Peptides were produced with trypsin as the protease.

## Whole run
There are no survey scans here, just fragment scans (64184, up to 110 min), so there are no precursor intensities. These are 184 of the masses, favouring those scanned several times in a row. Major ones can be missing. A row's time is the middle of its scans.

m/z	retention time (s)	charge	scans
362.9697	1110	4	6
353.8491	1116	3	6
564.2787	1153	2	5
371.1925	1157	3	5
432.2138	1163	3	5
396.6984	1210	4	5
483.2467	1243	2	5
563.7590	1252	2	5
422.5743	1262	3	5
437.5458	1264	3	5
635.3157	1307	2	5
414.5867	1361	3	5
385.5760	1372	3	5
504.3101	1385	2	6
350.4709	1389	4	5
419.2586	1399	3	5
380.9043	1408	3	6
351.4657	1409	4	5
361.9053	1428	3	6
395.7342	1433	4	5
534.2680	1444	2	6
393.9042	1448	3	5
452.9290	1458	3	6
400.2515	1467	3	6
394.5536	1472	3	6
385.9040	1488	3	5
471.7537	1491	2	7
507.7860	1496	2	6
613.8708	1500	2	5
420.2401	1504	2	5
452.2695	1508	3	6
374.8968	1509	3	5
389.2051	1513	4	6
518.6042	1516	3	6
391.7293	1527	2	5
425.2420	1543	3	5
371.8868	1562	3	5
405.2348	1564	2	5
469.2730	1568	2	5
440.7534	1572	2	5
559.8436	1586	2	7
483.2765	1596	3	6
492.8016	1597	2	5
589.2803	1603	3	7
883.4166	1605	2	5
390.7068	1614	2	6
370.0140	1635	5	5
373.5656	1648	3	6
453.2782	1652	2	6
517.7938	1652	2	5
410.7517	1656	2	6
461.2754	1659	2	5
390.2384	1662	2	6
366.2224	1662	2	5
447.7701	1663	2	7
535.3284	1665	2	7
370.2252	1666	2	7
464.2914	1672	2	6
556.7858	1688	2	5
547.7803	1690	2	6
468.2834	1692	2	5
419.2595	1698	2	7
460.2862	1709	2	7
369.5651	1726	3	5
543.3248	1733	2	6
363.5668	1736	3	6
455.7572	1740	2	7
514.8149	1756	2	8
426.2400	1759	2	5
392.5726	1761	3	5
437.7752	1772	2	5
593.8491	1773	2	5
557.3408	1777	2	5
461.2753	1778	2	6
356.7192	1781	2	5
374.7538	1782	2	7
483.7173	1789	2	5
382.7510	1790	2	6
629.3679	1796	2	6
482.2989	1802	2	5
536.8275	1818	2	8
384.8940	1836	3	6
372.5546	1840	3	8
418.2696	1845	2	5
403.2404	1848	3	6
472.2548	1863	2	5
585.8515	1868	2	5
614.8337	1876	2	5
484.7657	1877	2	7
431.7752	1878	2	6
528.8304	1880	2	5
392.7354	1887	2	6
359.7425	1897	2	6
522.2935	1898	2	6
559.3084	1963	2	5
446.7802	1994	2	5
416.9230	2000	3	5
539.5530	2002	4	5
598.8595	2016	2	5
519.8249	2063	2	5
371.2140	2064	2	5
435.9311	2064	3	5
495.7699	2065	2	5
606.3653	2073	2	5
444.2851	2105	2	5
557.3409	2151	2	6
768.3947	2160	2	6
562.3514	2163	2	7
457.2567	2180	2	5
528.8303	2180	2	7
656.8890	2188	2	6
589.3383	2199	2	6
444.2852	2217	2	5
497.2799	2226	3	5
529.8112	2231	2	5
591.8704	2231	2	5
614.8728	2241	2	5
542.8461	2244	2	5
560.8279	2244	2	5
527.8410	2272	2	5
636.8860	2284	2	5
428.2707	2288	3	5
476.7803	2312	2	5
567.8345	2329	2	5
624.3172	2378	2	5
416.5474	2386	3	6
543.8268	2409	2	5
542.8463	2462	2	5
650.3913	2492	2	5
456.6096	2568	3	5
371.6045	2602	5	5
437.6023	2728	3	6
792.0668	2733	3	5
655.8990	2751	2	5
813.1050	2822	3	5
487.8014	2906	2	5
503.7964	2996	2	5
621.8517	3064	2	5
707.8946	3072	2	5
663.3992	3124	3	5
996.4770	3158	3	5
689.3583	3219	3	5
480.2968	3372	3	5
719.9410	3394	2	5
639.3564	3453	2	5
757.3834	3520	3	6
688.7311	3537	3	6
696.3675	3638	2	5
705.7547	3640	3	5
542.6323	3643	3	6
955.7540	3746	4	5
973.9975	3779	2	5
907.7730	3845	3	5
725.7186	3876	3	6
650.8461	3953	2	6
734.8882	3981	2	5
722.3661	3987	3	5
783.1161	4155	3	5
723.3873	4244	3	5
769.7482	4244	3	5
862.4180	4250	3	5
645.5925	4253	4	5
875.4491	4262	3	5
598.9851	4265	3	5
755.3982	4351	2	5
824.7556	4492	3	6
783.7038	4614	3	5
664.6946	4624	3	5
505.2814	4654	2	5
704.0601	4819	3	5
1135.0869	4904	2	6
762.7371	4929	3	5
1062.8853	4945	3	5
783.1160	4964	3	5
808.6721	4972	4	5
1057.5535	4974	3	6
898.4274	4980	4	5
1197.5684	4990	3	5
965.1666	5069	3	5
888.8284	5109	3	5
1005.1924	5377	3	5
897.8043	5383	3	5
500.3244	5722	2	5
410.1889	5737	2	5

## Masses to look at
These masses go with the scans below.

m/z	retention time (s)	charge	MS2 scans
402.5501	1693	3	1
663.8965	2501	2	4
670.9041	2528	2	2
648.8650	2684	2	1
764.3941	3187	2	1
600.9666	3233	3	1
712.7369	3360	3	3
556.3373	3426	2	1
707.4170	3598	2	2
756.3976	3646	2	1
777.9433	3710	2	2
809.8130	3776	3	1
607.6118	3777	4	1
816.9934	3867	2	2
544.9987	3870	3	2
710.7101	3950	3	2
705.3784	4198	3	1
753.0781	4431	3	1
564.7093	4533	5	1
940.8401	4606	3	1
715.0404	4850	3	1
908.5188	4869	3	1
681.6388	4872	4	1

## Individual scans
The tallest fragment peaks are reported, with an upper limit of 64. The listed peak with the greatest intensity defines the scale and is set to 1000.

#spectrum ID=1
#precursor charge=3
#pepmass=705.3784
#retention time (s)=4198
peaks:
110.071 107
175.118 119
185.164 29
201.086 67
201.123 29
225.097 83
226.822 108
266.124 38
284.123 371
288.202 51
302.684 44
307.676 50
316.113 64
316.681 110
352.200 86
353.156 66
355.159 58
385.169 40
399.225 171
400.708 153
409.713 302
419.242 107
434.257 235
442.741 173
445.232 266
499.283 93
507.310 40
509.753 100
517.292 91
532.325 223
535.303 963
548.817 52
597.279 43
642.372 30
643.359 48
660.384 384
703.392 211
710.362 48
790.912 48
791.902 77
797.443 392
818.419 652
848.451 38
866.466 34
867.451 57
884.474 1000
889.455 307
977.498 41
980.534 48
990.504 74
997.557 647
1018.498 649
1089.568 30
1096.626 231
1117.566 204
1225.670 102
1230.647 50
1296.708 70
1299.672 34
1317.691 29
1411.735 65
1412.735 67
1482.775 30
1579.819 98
Likeliest peptide: [TMTpro]-ETPADAEVISHQLMLR
How sure: 0.99
Peak annotations: {"884.474": "y(7)", "535.303": "b(2)", "818.419": "b(5)", "1018.498": "b(7)", "997.557": "y(8)", "797.443": "y(6)", "660.384": "y(5)", "284.123": "int(PAD)", "889.455": "b(6)", "434.257": "b(1)", "1096.626": "y(9)", "532.325": "y(4)", "703.392": "b(4)", "1117.566": "b(8)", "442.741": "y(7)++", "399.225": "y(6)++", "175.118": "y(1)", "110.071": "imm H", "419.242": "y(3)", "1225.670": "y(10)", "1579.819": "y(14)", "499.283": "y(8)++", "517.292": "b(2)-H2O", "225.097": "int(SH)", "791.902": "b(12)++", "990.504": "a(7)", "1296.708": "y(11)", "201.086": "int(AE)", "1412.735": "y(12) M+1", "353.156": "int(SHQ)", "1411.735": "y(12)", "316.113": "int(DAE)", "355.159": "int(PADA)", "867.451": "y(7)-NH3", "548.817": "y(9)++", "288.202": "y(2)", "1230.647": "b(9)", "643.359": "y(5)-NH3", "980.534": "y(8)-NH3", "385.169": "int(TPAD)", "507.310": "a(2)", "266.124": "int(HQ)", "848.451": "b(13)++", "866.466": "y(7)-H2O", "1299.672": "b(10)-H2O", "1089.568": "a(8)", "1482.775": "y(13)", "201.123": "int(IS)", "1317.691": "b(10)"}

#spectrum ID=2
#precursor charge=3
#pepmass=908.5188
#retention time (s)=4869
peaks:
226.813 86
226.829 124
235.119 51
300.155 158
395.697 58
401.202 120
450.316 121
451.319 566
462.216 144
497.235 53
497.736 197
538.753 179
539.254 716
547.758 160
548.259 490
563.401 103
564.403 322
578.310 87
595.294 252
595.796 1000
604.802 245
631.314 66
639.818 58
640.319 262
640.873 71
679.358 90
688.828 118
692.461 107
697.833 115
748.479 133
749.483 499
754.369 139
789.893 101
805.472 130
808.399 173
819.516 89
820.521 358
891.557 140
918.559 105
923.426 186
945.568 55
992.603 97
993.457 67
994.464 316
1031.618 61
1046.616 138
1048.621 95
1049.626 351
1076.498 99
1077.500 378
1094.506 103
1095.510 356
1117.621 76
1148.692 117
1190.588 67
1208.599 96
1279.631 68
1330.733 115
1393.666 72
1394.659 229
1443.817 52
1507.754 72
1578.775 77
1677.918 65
Likeliest peptide: [TMTpro]-IGTTGAIQPHINVGDVLVTTASVR
How sure: 0.90
Peak annotations: {"1046.616": "b(8)", "805.472": "b(6)", "1330.733": "y(13)", "918.559": "b(7)", "1117.621": "y(11)", "640.873": "b(10)++", "1677.918": "y(16)", "945.568": "y(9)", "1443.817": "y(14)"}
Probable co-eluting peptide: [TMTpro]-SGETEDATIADLAVGTAAGQIK[TMTpro], 3+, precursor 909.49. Ions: y(1) 451.319, y(2) 564.403, b(3) 578.310, b(4) 679.358, y(3) 692.461, y(4) 749.483, b(5) 808.399, y(5) 820.521, y(6) 891.557, b(6) 923.426, y(7) 992.603, b(7) 994.464, y(8) 1049.626, b(8) 1095.510, y(9) 1148.692, b(9) 1208.599, b(10) 1279.631, b(11) 1394.659, b(13) 1578.775

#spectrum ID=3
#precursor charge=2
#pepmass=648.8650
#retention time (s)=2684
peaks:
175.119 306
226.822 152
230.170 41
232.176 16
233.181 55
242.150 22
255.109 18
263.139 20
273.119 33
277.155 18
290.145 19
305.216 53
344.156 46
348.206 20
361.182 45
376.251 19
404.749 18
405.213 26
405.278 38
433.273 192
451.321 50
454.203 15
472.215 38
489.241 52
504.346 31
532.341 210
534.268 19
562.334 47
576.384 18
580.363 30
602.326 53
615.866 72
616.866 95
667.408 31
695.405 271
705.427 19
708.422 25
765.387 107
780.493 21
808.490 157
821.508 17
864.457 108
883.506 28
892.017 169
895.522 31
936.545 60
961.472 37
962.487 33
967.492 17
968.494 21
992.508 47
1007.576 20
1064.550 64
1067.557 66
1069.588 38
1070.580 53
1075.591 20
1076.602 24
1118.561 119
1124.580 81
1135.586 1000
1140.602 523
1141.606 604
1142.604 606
Likeliest peptide: [TMTpro]-QVYIQADR
How sure: 0.99
Peak annotations: {"175.119": "y(1)", "695.405": "b(3)", "532.341": "b(2)", "433.273": "b(1)", "808.490": "b(4)", "864.457": "y(7)", "765.387": "y(6)", "936.545": "b(5)", "602.326": "y(5)", "305.216": "whole tag", "489.241": "y(4)", "344.156": "y(3)-NH3", "361.182": "y(3)", "405.278": "a(1)", "472.215": "y(4)-NH3", "273.119": "y(2)-NH3", "504.346": "a(2)", "667.408": "a(3)", "405.213": "int(YIQ)", "780.493": "a(4)", "1007.576": "b(6)", "290.145": "y(2)"}

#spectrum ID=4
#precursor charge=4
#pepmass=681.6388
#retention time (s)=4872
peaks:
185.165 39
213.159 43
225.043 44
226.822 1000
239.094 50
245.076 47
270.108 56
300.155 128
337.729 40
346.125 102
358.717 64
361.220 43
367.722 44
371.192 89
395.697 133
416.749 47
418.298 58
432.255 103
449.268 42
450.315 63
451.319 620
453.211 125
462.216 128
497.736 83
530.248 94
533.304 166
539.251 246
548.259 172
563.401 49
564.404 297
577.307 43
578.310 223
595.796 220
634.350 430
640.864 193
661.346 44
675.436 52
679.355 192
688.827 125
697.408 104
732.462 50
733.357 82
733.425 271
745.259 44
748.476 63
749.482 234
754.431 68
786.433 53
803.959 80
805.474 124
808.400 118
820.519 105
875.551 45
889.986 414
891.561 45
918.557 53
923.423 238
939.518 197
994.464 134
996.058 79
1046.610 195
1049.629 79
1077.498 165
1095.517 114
Same neutral mass as scan 2, in a different charge state and at about the same time. Recurring here: that scan's b(6), b(7), b(8) and b(10)++.
Likeliest peptide: [TMTpro]-IGTTGAIQPHINVGDVLVTTASVR
How sure: 0.99
Peak annotations: {"634.350": "y(6)", "889.986": "b(15)++", "733.425": "y(7)", "939.518": "b(16)++", "1046.610": "b(8)", "640.864": "b(10)++", "533.304": "y(5)", "805.474": "b(6)", "697.408": "b(11)++", "432.255": "y(4)", "371.192": "int(VGDV)", "803.959": "b(13)++", "996.058": "b(17)++", "754.431": "b(12)++", "418.298": "b(1)", "918.557": "b(7)", "361.220": "y(3)"}
Probable co-eluting peptide: [TMTpro]-SGETEDATIADLAVGTAAGQIK[TMTpro], 4+, precursor 682.37. Ions: b(2) 449.268, y(1) 451.319, y(2) 564.404, b(3) 578.310, b(4) 679.355, y(4) 749.482, b(5) 808.400, y(5) 820.519, y(6) 891.561, b(6) 923.423, b(7) 994.464, y(8) 1049.629, b(8) 1095.517

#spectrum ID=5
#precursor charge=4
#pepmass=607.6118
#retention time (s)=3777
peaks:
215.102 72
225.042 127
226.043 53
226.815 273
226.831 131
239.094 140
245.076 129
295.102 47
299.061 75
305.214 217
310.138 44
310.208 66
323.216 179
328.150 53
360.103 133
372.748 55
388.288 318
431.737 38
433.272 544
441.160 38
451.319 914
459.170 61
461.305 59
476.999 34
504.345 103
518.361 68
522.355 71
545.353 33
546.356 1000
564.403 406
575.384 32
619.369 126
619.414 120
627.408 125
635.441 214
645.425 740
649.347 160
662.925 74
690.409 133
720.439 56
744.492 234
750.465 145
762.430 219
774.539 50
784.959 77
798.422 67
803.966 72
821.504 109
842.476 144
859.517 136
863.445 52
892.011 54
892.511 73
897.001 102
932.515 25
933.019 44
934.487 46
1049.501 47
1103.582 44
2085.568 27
Likeliest peptide: [TMTpro]-QIVVDEDAK[TMTpro]ADAIK[TMTpro]
How sure: 0.99
Peak annotations: {"546.356": "b(2)", "451.319": "y(1)", "645.425": "b(3)", "433.272": "b(1)", "564.403": "y(2)", "744.492": "b(4)", "305.214": "whole tag", "635.441": "y(3)", "750.465": "y(4)", "842.476": "y(10)++", "859.517": "b(5)", "690.409": "int(DAK[TMTpro]A)", "360.103": "int(DED)", "245.076": "int(DE)", "619.369": "int(DAK[TMTpro])", "627.408": "y(6)++", "821.504": "y(5)", "504.345": "int(AK[TMTpro])", "897.001": "b(11)++", "784.959": "y(9)++", "662.925": "y(7)++", "892.511": "y(11)++ M+1", "803.966": "b(9)++", "215.102": "int(VD)", "518.361": "a(2)", "459.170": "int(VDED)", "720.439": "y(8)++", "892.011": "y(11)++", "1103.582": "b(7)", "933.019": "y(12)-NH3++", "575.384": "int(AK[TMTpro]A)", "932.515": "b(12)++"}

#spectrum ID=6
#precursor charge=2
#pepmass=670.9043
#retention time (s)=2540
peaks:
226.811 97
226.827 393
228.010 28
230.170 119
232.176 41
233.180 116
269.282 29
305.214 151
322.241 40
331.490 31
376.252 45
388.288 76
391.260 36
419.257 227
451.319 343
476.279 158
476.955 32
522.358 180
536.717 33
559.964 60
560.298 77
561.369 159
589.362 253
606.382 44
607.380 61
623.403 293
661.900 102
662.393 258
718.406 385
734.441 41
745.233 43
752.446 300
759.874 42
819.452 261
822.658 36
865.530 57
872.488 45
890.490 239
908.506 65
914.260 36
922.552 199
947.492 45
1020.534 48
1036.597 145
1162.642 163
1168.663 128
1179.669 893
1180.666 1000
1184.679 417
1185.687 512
Likeliest peptide: [TMTpro]-NGIETAK[TMTpro]
How sure: 0.99
Peak annotations: {"718.406": "b(4)", "451.319": "y(1)", "752.446": "y(4)", "623.403": "y(3)", "819.452": "b(5)", "662.393": "p-NH3++", "589.362": "b(3)", "890.490": "b(6)", "419.257": "b(1)", "922.552": "y(6)", "522.358": "y(2)", "561.369": "a(3)", "476.279": "b(2)", "305.214": "whole tag", "661.900": "p-H2O++", "865.530": "y(5)", "606.382": "y(3)-NH3", "734.441": "y(4)-H2O", "391.260": "a(1)"}

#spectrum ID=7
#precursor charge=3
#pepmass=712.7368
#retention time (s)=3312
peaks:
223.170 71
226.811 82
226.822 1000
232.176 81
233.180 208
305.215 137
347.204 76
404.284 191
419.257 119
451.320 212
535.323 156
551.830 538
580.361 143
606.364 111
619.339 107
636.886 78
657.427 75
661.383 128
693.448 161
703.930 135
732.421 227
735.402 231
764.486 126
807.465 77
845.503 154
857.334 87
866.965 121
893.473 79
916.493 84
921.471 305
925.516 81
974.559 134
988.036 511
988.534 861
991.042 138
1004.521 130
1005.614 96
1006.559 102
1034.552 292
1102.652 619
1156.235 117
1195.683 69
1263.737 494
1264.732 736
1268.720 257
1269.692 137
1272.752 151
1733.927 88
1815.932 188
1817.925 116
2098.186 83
Likeliest peptide: [TMTpro]-VMAEEGLPPK[TMTpro]EATR
How sure: 0.99
Peak annotations: {"1102.652": "y(7)", "551.830": "y(7)++", "921.471": "b(6)", "1034.552": "b(7)", "735.402": "b(4)", "404.284": "b(1)", "535.323": "b(2)", "1272.752": "y(9)", "305.215": "whole tag", "866.965": "y(13)++", "606.364": "b(3)", "1006.559": "a(7)", "1005.614": "y(6)", "893.473": "a(6)", "636.886": "y(9)++", "347.204": "y(3)"}

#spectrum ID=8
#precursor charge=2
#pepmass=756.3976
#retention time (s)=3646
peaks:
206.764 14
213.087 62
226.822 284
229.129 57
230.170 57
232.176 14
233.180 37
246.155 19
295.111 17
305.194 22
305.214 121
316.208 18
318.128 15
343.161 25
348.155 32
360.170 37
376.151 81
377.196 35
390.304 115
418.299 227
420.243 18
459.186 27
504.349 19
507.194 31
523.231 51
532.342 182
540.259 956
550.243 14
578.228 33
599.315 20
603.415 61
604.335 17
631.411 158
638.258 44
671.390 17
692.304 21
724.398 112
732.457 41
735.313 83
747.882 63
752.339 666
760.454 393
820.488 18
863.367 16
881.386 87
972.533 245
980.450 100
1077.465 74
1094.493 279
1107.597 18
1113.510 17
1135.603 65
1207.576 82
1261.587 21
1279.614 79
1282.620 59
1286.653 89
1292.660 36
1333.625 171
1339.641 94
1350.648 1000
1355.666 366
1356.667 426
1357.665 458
Likeliest peptide: [TMTpro]-INVEPDYMAR
How sure: 0.99
Peak annotations: {"540.259": "y(4)", "752.339": "y(6)", "760.454": "b(4)", "1094.493": "y(9)", "972.533": "b(6)", "418.299": "b(1)", "532.342": "b(2)", "631.411": "b(3)", "305.214": "whole tag", "390.304": "a(1)", "980.450": "y(8)", "881.386": "y(7)", "735.313": "y(6)-NH3", "376.151": "int(PDY)", "1077.465": "y(9)-NH3", "1135.603": "b(7)", "747.882": "p-NH3++", "213.087": "int(PD)", "603.415": "a(3)", "229.129": "y(2)-NH3", "523.231": "y(4)-NH3", "638.258": "y(5)-NH3", "732.457": "a(4)", "360.170": "y(3)-NH3", "377.196": "y(3)", "578.228": "int(PDYMA)", "507.194": "int(PDYM)", "343.161": "int(NVE)", "246.155": "y(2)", "504.349": "a(2)", "1107.597": "a(7)", "295.111": "int(YM)", "863.367": "y(7)-H2O"}

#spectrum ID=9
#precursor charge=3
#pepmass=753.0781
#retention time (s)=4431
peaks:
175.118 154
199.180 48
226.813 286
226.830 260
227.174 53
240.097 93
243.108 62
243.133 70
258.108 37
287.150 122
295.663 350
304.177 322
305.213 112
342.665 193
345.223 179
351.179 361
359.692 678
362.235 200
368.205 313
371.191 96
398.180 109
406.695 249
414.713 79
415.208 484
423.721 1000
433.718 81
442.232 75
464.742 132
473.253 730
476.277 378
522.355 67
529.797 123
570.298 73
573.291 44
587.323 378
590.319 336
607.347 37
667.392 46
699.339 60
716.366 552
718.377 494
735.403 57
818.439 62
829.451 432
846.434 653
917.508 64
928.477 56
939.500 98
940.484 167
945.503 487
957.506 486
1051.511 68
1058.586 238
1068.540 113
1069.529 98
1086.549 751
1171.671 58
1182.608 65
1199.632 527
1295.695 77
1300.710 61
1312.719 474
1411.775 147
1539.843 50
Likeliest peptide: [TMTpro]-GNNQQVLLEQLENQGIR
How sure: 0.99
Peak annotations: {"1086.549": "y(9)", "846.434": "b(5)", "716.366": "y(6)", "1199.632": "y(10)", "718.377": "b(4)", "945.503": "b(6)", "957.506": "y(8)", "1312.719": "y(11)", "829.451": "y(7)", "476.277": "b(2)", "587.323": "y(5)", "590.319": "b(3)", "1058.586": "b(7)", "362.235": "b(1)", "345.223": "y(3)", "940.484": "y(8)-NH3", "175.118": "y(1)", "1411.775": "y(12)", "1068.540": "y(9)-H2O", "305.213": "whole tag", "939.500": "y(8)-H2O", "1069.529": "y(9)-NH3", "371.191": "int(LEQ)", "240.097": "int(EQ-H2O)", "1295.695": "y(11)-NH3", "570.298": "y(5)-NH3", "243.133": "int(LE)", "1182.608": "y(10)-NH3", "917.508": "a(6)", "243.108": "int(NQ)", "818.439": "a(5)", "1300.710": "b(9)", "699.339": "y(6)-NH3", "1171.671": "b(8)", "928.477": "b(6)-NH3", "227.174": "int(LL)", "1539.843": "y(13)", "199.180": "int(LL-CO)", "573.291": "b(3)-NH3", "258.108": "int(EQ)"}

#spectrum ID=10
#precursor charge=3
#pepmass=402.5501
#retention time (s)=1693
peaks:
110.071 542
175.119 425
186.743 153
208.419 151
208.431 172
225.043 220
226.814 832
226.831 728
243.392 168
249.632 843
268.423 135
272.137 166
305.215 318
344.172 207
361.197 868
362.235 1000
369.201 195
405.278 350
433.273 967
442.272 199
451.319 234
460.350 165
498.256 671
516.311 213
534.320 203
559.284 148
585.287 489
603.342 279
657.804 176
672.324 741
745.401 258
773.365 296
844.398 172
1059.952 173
Likeliest peptide: [TMTpro]-GATSSHWR
How sure: 0.99
Peak annotations: {"362.235": "b(1)", "433.273": "b(2)", "361.197": "y(2)", "249.632": "y(3)++", "672.324": "y(5)", "498.256": "y(3)", "110.071": "imm H", "585.287": "y(4)", "175.119": "y(1)", "405.278": "a(2)", "305.215": "whole tag", "773.365": "y(6)", "603.342": "b(4)-H2O", "516.311": "b(3)-H2O", "344.172": "y(2)-NH3", "534.320": "b(3)", "844.398": "y(7)"}

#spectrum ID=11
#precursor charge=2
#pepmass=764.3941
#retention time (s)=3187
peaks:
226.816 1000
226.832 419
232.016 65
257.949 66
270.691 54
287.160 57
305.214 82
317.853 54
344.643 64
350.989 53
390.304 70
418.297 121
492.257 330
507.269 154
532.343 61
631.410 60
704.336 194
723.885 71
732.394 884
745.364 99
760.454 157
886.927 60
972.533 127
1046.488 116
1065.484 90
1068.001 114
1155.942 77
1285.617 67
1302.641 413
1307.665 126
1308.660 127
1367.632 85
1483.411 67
Against scan 8, this peptide measures about 15.99 Da heavier. Recurring here: that scan's b(1), b(2), b(3), b(4) and b(6).
Likeliest peptide: [TMTpro]-INVEPDYM[Oxidation]AR
How sure: 0.90
Peak annotations: {"732.394": "p-CH4SO++", "492.257": "y(4)-CH4SO", "704.336": "y(6)-CH4SO", "760.454": "b(4)", "972.533": "b(6)", "418.297": "b(1)", "1046.488": "y(9)-CH4SO", "305.214": "whole tag", "390.304": "a(1)", "532.343": "b(2)", "631.410": "b(3)"}

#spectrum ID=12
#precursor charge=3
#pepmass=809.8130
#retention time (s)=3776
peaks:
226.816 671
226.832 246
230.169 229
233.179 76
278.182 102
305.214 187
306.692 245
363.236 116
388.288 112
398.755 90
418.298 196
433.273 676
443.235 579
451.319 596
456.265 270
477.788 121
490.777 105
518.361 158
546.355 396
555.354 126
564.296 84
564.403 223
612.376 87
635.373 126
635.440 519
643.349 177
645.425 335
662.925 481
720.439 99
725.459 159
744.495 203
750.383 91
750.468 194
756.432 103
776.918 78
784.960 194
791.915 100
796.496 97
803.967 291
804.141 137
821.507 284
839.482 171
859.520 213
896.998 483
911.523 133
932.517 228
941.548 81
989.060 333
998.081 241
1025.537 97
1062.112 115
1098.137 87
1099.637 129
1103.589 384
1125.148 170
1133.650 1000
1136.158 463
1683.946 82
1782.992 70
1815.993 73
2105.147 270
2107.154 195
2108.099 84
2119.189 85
Same neutral mass as scan 5, in a different charge state and at about the same time. The peaks in common include scan 5's y(1), y(2), y(3), y(4), y(5), y(7)++, y(8)++ and y(9)++.
Likeliest peptide: [TMTpro]-QIVVDEDAK[TMTpro]ADAIK[TMTpro]
How sure: 0.99
Peak annotations: {"433.273": "b(1)", "451.319": "y(1)", "635.440": "y(3)", "896.998": "b(11)++", "662.925": "y(7)++", "546.355": "b(2)", "1103.589": "b(7)", "645.425": "b(3)", "989.060": "b(13)++", "803.967": "b(9)++", "821.507": "y(5)", "998.081": "y(13)++", "932.517": "b(12)++", "564.403": "y(2)", "859.520": "b(5)", "744.495": "b(4)", "750.468": "y(4)", "784.960": "y(9)++", "305.214": "whole tag", "839.482": "b(10)++", "518.361": "a(2)", "804.141": "p-NH3+++", "720.439": "y(8)++", "1683.946": "y(10)", "941.548": "y(12)++", "1782.992": "y(11)"}

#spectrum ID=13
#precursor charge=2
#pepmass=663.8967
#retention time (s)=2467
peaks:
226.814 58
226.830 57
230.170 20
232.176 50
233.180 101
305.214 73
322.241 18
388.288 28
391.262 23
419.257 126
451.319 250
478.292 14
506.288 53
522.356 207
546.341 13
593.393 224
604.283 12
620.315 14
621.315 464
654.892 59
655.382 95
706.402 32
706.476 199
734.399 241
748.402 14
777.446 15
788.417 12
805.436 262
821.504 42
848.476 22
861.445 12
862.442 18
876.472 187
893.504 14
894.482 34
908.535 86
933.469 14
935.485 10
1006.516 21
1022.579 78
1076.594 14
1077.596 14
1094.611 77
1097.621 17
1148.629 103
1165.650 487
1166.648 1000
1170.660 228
Likeliest peptide: [TMTpro]-NSDIAAK[TMTpro]
How sure: 0.99
Peak annotations: {"621.315": "b(3)", "805.436": "b(5)", "451.319": "y(1)", "734.399": "b(4)", "593.393": "y(3)", "522.356": "y(2)", "706.476": "y(4)", "876.472": "b(6)", "419.257": "b(1)", "655.382": "p-NH3++", "908.535": "y(6)", "305.214": "whole tag", "654.892": "p-H2O++", "506.288": "b(2)", "821.504": "y(5)", "706.402": "a(4)", "391.262": "a(1)", "848.476": "a(6)", "777.446": "a(5)", "478.292": "a(2)", "604.283": "b(3)-NH3", "788.417": "b(5)-NH3"}

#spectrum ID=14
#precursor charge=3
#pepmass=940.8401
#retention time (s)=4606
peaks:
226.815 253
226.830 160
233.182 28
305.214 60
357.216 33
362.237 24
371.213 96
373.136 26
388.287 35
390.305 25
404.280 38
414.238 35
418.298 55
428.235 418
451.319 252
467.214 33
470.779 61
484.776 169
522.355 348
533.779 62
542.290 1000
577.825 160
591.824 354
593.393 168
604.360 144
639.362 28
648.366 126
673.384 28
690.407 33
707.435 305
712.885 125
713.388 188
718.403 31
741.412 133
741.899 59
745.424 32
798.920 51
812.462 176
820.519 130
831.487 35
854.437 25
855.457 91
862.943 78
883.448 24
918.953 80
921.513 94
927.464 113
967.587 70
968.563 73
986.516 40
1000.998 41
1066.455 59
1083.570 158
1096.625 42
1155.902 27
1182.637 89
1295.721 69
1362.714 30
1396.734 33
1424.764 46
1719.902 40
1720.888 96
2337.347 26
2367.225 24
Likeliest peptide: [TMTpro]-LGEHNIDVLEGNEQ[Deamidated]FINAAK[TMTpro]
How sure: 0.95
Peak annotations: {"542.290": "b(7)++", "428.235": "b(5)++", "591.824": "b(8)++", "522.355": "y(2)", "707.435": "y(4)", "451.319": "y(1)", "713.388": "b(10)++ M+1", "484.776": "b(6)++", "593.393": "y(3)", "1083.570": "b(7)", "604.360": "b(3)", "741.412": "b(4)", "820.519": "y(5)", "648.366": "b(9)++", "712.885": "b(10)++", "927.464": "b(14)++", "371.213": "b(4)++", "1720.888": "y(13)-NH3", "855.457": "b(5)", "1182.637": "b(8)", "918.953": "b(14)-NH3++", "862.943": "b(13)++", "967.587": "y(6)", "1295.721": "b(9)", "533.779": "b(7)-NH3++", "305.214": "whole tag", "418.298": "b(1)", "1424.764": "b(10)", "1096.625": "y(7)", "1000.998": "b(15)++", "690.407": "y(4)-NH3", "1396.734": "y(10)", "639.362": "b(9)-H2O++", "373.136": "int(NEQ[Deamidated])", "390.305": "a(1)"}

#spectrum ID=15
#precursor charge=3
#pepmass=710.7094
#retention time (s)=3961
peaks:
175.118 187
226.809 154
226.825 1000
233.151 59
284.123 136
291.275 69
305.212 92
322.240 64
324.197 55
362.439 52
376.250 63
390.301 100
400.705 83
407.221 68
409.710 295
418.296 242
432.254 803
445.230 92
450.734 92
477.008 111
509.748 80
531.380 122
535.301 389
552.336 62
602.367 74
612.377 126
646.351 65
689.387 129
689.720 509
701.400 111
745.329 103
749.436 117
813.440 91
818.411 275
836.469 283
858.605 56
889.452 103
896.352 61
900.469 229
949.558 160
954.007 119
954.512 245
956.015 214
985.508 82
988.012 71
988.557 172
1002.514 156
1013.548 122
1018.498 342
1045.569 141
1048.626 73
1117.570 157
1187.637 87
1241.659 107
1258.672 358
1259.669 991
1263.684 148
Compared with scan 1, this peptide measures about 15.99 Da heavier. The peaks in common include that scan's b(2), b(5), b(6), b(7), b(8) and y(1). Moved by the same mass, divided by the ion's charge: scan 1's y(6) to 813.440, y(6)++ to 407.221, y(7) to 900.469, y(7)++ to 450.734, y(8) to 1013.548.
Likeliest peptide: [TMTpro]-ETPADAEVISHQLM[Oxidation]LR
How sure: 0.99
Peak annotations: {"535.301": "b(2)", "1018.498": "b(7)", "836.469": "y(7)-CH4SO", "818.411": "b(5)", "900.469": "y(7)", "175.118": "y(1)", "949.558": "y(8)-CH4SO", "1117.570": "b(8)", "284.123": "int(PAD)", "612.377": "y(5)-CH4SO", "1013.548": "y(8)", "749.436": "y(6)-CH4SO", "1241.659": "y(10)", "889.452": "b(6)", "450.734": "y(7)++", "305.212": "whole tag", "813.440": "y(6)", "1048.626": "y(9)-CH4SO", "407.221": "y(6)++"}

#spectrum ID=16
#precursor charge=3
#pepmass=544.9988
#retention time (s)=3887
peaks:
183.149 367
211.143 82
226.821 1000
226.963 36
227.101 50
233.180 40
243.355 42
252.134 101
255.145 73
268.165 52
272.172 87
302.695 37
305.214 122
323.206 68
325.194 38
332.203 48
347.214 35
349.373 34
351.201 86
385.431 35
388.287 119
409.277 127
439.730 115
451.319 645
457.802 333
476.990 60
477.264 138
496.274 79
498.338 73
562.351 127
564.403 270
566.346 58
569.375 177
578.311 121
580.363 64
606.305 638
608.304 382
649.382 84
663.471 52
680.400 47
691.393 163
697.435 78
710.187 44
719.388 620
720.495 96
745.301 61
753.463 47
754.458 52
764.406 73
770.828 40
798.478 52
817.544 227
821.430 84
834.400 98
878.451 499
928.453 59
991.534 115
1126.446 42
Likeliest peptide: [TMTpro]-GDELPPGVIK[TMTpro]
How sure: 0.99
Peak annotations: {"451.319": "y(1)", "606.305": "b(3)", "719.388": "b(4)", "457.802": "y(6)++", "564.403": "y(2)", "817.544": "y(5)", "691.393": "a(4)", "477.264": "b(2)", "409.277": "y(5)++", "305.214": "whole tag", "578.311": "a(3)", "252.134": "int(PPG)", "720.495": "y(4)", "351.201": "int(PPGV)", "663.471": "y(3)"}

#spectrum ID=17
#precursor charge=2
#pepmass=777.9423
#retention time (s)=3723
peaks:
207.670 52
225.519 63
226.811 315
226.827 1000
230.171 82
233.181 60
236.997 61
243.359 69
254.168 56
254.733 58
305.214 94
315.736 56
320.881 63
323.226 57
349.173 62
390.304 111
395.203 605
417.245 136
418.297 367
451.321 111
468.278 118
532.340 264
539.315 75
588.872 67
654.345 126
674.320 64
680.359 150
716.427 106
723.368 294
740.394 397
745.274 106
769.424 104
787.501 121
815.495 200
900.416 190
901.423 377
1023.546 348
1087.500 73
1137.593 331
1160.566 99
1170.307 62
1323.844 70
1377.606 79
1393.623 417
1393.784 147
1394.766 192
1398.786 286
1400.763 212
Likeliest peptide: [TMTpro]-INPSVPPELER
How sure: 0.98
Peak annotations: {"740.394": "y(6)", "418.297": "b(1)", "1023.546": "y(9)", "1137.593": "y(10)", "723.368": "y(6)-NH3", "532.340": "b(2)", "815.495": "b(5)", "417.245": "y(3)", "787.501": "a(5)", "390.304": "a(1)", "716.427": "b(4)", "769.424": "p-NH3++", "305.214": "whole tag"}

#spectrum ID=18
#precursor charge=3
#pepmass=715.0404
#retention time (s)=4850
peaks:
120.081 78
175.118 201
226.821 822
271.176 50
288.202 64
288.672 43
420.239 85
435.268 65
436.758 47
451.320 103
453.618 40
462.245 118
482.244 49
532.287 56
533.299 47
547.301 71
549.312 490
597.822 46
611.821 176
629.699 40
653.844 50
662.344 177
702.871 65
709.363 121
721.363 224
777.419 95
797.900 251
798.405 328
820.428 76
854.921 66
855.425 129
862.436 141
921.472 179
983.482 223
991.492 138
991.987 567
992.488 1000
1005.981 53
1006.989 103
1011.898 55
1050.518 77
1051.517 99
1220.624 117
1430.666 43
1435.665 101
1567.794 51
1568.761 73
Likeliest peptide: [TMTpro]-DRFAEGLETVGDNFLR
How sure: 0.99
Peak annotations: {"549.312": "y(4)", "798.405": "b(12)++ M+1", "797.900": "b(12)++", "721.363": "y(6)", "175.118": "y(1)", "921.472": "y(8)", "662.344": "b(9)++", "611.821": "b(8)++", "862.436": "y(15)++", "855.425": "b(13)++ M+1", "709.363": "p-NH3+++", "462.245": "b(5)++", "1220.624": "y(11)", "1051.517": "y(9) M+1", "777.419": "b(4)-NH3", "420.239": "b(1)", "120.081": "imm F", "1050.518": "y(9)", "820.428": "y(7)", "547.301": "b(7)++", "854.921": "b(13)++", "702.871": "b(10)-H2O++", "435.268": "y(3)", "288.202": "y(2)", "532.287": "y(4)-NH3", "271.176": "y(2)-NH3", "482.244": "b(6)-NH3++", "288.672": "b(2)++"}

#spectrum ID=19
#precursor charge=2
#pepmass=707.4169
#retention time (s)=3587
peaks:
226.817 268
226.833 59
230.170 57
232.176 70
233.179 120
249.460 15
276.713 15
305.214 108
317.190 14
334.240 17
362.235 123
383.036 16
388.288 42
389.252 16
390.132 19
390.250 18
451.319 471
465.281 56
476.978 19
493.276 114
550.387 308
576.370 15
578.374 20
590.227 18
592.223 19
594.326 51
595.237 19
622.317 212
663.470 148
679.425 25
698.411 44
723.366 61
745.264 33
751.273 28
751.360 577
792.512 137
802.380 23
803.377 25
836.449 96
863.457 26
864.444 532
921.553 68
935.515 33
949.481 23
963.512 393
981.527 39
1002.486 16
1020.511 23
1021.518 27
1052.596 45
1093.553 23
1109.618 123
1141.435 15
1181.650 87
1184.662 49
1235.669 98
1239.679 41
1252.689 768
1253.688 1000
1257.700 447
Likeliest peptide: [TMTpro]-GMEEIVK[TMTpro]
How sure: 0.99
Peak annotations: {"751.360": "b(4)", "864.444": "b(5)", "451.319": "y(1)", "963.512": "b(6)", "550.387": "y(2)", "622.317": "b(3)", "663.470": "y(3)", "792.512": "y(4)", "362.235": "b(1)", "493.276": "b(2)", "305.214": "whole tag", "836.449": "a(5)", "921.553": "y(5)", "723.366": "a(4)", "465.281": "a(2)", "594.326": "a(3)", "1052.596": "y(6)", "698.411": "p-H2O++", "935.515": "a(6)", "390.132": "int(MEE)", "334.240": "a(1)"}

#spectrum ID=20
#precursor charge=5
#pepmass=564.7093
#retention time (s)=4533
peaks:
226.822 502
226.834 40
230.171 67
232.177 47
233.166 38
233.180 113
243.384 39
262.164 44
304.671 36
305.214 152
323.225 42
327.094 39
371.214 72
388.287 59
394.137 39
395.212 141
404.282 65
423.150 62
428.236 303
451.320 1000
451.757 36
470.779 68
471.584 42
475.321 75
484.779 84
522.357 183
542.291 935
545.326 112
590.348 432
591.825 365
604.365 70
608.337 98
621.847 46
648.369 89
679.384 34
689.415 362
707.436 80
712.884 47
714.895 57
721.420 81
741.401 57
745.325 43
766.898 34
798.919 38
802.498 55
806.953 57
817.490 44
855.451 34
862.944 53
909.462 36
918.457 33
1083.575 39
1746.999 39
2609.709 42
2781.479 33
Relative to scan 14, this peptide measures about 0.99 Da lighter. Shared peaks include scan 14's b(7)++, b(8)++, b(9)++, b(10)++, b(13)++, y(1), y(2) and y(4).
Likeliest peptide: [TMTpro]-LGEHNIDVLEGNEQFINAAK[TMTpro]
How sure: 0.99
Peak annotations: {"451.320": "y(1)", "542.291": "b(7)++", "591.825": "b(8)++", "428.236": "b(5)++", "522.357": "y(2)", "305.214": "whole tag", "648.369": "b(9)++", "484.779": "b(6)++", "707.436": "y(4)", "475.321": "b(2)", "371.214": "b(4)++", "604.365": "b(3)", "741.401": "b(11)++", "862.944": "b(13)++", "712.884": "b(10)++", "1083.575": "b(7)", "918.457": "b(14)-NH3++"}

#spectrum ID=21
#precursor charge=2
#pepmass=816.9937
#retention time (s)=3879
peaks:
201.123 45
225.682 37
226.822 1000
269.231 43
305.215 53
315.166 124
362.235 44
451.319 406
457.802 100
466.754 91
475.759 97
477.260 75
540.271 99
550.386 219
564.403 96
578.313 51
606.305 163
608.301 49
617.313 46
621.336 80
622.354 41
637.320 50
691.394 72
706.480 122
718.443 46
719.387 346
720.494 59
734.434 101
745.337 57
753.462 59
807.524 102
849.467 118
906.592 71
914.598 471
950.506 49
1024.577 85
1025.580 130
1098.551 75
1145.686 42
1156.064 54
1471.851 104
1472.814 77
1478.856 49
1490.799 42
Same neutral mass as scan 16, in a different charge state and at about the same time. Shared peaks include scan 16's b(2), b(3), b(4), y(1), y(2), y(4) and y(6)++.
Likeliest peptide: [TMTpro]-GDELPPGVIK[TMTpro]
How sure: 0.99
Peak annotations: {"914.598": "y(6)", "451.319": "y(1)", "719.387": "b(4)", "606.305": "b(3)", "457.802": "y(6)++", "564.403": "y(2)", "477.260": "b(2)", "691.394": "a(4)", "720.494": "y(4)", "305.215": "whole tag", "578.313": "a(3)", "362.235": "b(1)"}
Probable co-eluting peptide: [TMTpro]-SQTLDTM[Oxidation]AEGSVVTGVVK[TMTpro], 3+, precursor 816.12. Ions: y(2) 550.386, y(4) 706.480, b(4) 734.434, y(5) 807.524, b(5) 849.467, y(6) 906.592, b(6) 950.506

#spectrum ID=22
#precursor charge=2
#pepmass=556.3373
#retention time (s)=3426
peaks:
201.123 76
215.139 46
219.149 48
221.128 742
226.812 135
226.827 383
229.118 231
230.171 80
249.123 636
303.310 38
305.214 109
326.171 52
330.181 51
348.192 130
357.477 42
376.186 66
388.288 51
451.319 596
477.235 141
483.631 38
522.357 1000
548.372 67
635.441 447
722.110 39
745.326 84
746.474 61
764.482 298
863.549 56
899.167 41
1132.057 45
Likeliest peptide: TFVEIAK[TMTpro]
How sure: 0.99
Peak annotations: {"522.357": "y(2)", "221.128": "a(2)", "249.123": "b(2)", "451.319": "y(1)", "635.441": "y(3)", "764.482": "y(4)", "229.118": "int(VE)", "477.235": "b(4)", "348.192": "b(3)", "305.214": "whole tag", "201.123": "int(VE-CO)", "376.186": "int(FVE)", "746.474": "y(4)-H2O", "863.549": "y(5)", "330.181": "b(3)-H2O"}

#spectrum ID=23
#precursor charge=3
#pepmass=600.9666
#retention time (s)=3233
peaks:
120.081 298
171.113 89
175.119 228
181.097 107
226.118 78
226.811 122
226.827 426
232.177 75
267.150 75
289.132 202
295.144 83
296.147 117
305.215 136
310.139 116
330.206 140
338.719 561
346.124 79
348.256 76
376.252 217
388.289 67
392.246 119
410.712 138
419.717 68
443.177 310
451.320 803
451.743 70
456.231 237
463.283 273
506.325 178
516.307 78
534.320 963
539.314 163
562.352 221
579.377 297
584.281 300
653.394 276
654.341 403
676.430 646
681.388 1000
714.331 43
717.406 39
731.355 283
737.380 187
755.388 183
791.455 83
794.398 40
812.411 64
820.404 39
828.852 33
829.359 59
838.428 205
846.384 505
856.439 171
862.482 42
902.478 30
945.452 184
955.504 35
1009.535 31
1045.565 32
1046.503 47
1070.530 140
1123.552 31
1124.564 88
Likeliest peptide: [TMTpro]-SFDTTVDFQGSHR
How sure: 0.99
Peak annotations: {"846.384": "y(7)", "654.341": "b(3)", "120.081": "imm F", "731.355": "y(6)", "456.231": "y(4)", "175.119": "y(1)", "838.428": "b(5)-H2O", "737.380": "b(4)-H2O", "945.452": "y(8)", "755.388": "b(4)", "856.439": "b(5)", "539.314": "b(2)", "1070.530": "b(7)", "305.215": "whole tag", "392.246": "b(1)", "829.359": "y(7)-NH3", "1046.503": "y(9)", "714.331": "y(6)-NH3", "955.504": "b(6)"}

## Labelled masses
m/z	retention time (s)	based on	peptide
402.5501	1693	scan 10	[TMTpro]-GATSSHWR
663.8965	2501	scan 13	[TMTpro]-NSDIAAK[TMTpro]
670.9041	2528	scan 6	[TMTpro]-NGIETAK[TMTpro]
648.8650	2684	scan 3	[TMTpro]-QVYIQADR
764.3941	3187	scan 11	[TMTpro]-INVEPDYM[Oxidation]AR
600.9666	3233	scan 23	[TMTpro]-SFDTTVDFQGSHR
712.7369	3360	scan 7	[TMTpro]-VMAEEGLPPK[TMTpro]EATR
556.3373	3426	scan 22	TFVEIAK[TMTpro]
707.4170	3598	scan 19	[TMTpro]-GMEEIVK[TMTpro]
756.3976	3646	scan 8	[TMTpro]-INVEPDYMAR
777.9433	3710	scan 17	[TMTpro]-INPSVPPELER
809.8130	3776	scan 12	[TMTpro]-QIVVDEDAK[TMTpro]ADAIK[TMTpro]
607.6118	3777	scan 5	[TMTpro]-QIVVDEDAK[TMTpro]ADAIK[TMTpro]
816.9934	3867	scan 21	[TMTpro]-GDELPPGVIK[TMTpro]
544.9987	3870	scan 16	[TMTpro]-GDELPPGVIK[TMTpro]
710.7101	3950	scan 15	[TMTpro]-ETPADAEVISHQLM[Oxidation]LR
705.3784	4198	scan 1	[TMTpro]-ETPADAEVISHQLMLR
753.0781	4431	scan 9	[TMTpro]-GNNQQVLLEQLENQGIR
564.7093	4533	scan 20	[TMTpro]-LGEHNIDVLEGNEQFINAAK[TMTpro]
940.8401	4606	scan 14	[TMTpro]-LGEHNIDVLEGNEQ[Deamidated]FINAAK[TMTpro]
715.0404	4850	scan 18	[TMTpro]-DRFAEGLETVGDNFLR
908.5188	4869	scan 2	[TMTpro]-IGTTGAIQPHINVGDVLVTTASVR
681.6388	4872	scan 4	[TMTpro]-IGTTGAIQPHINVGDVLVTTASVR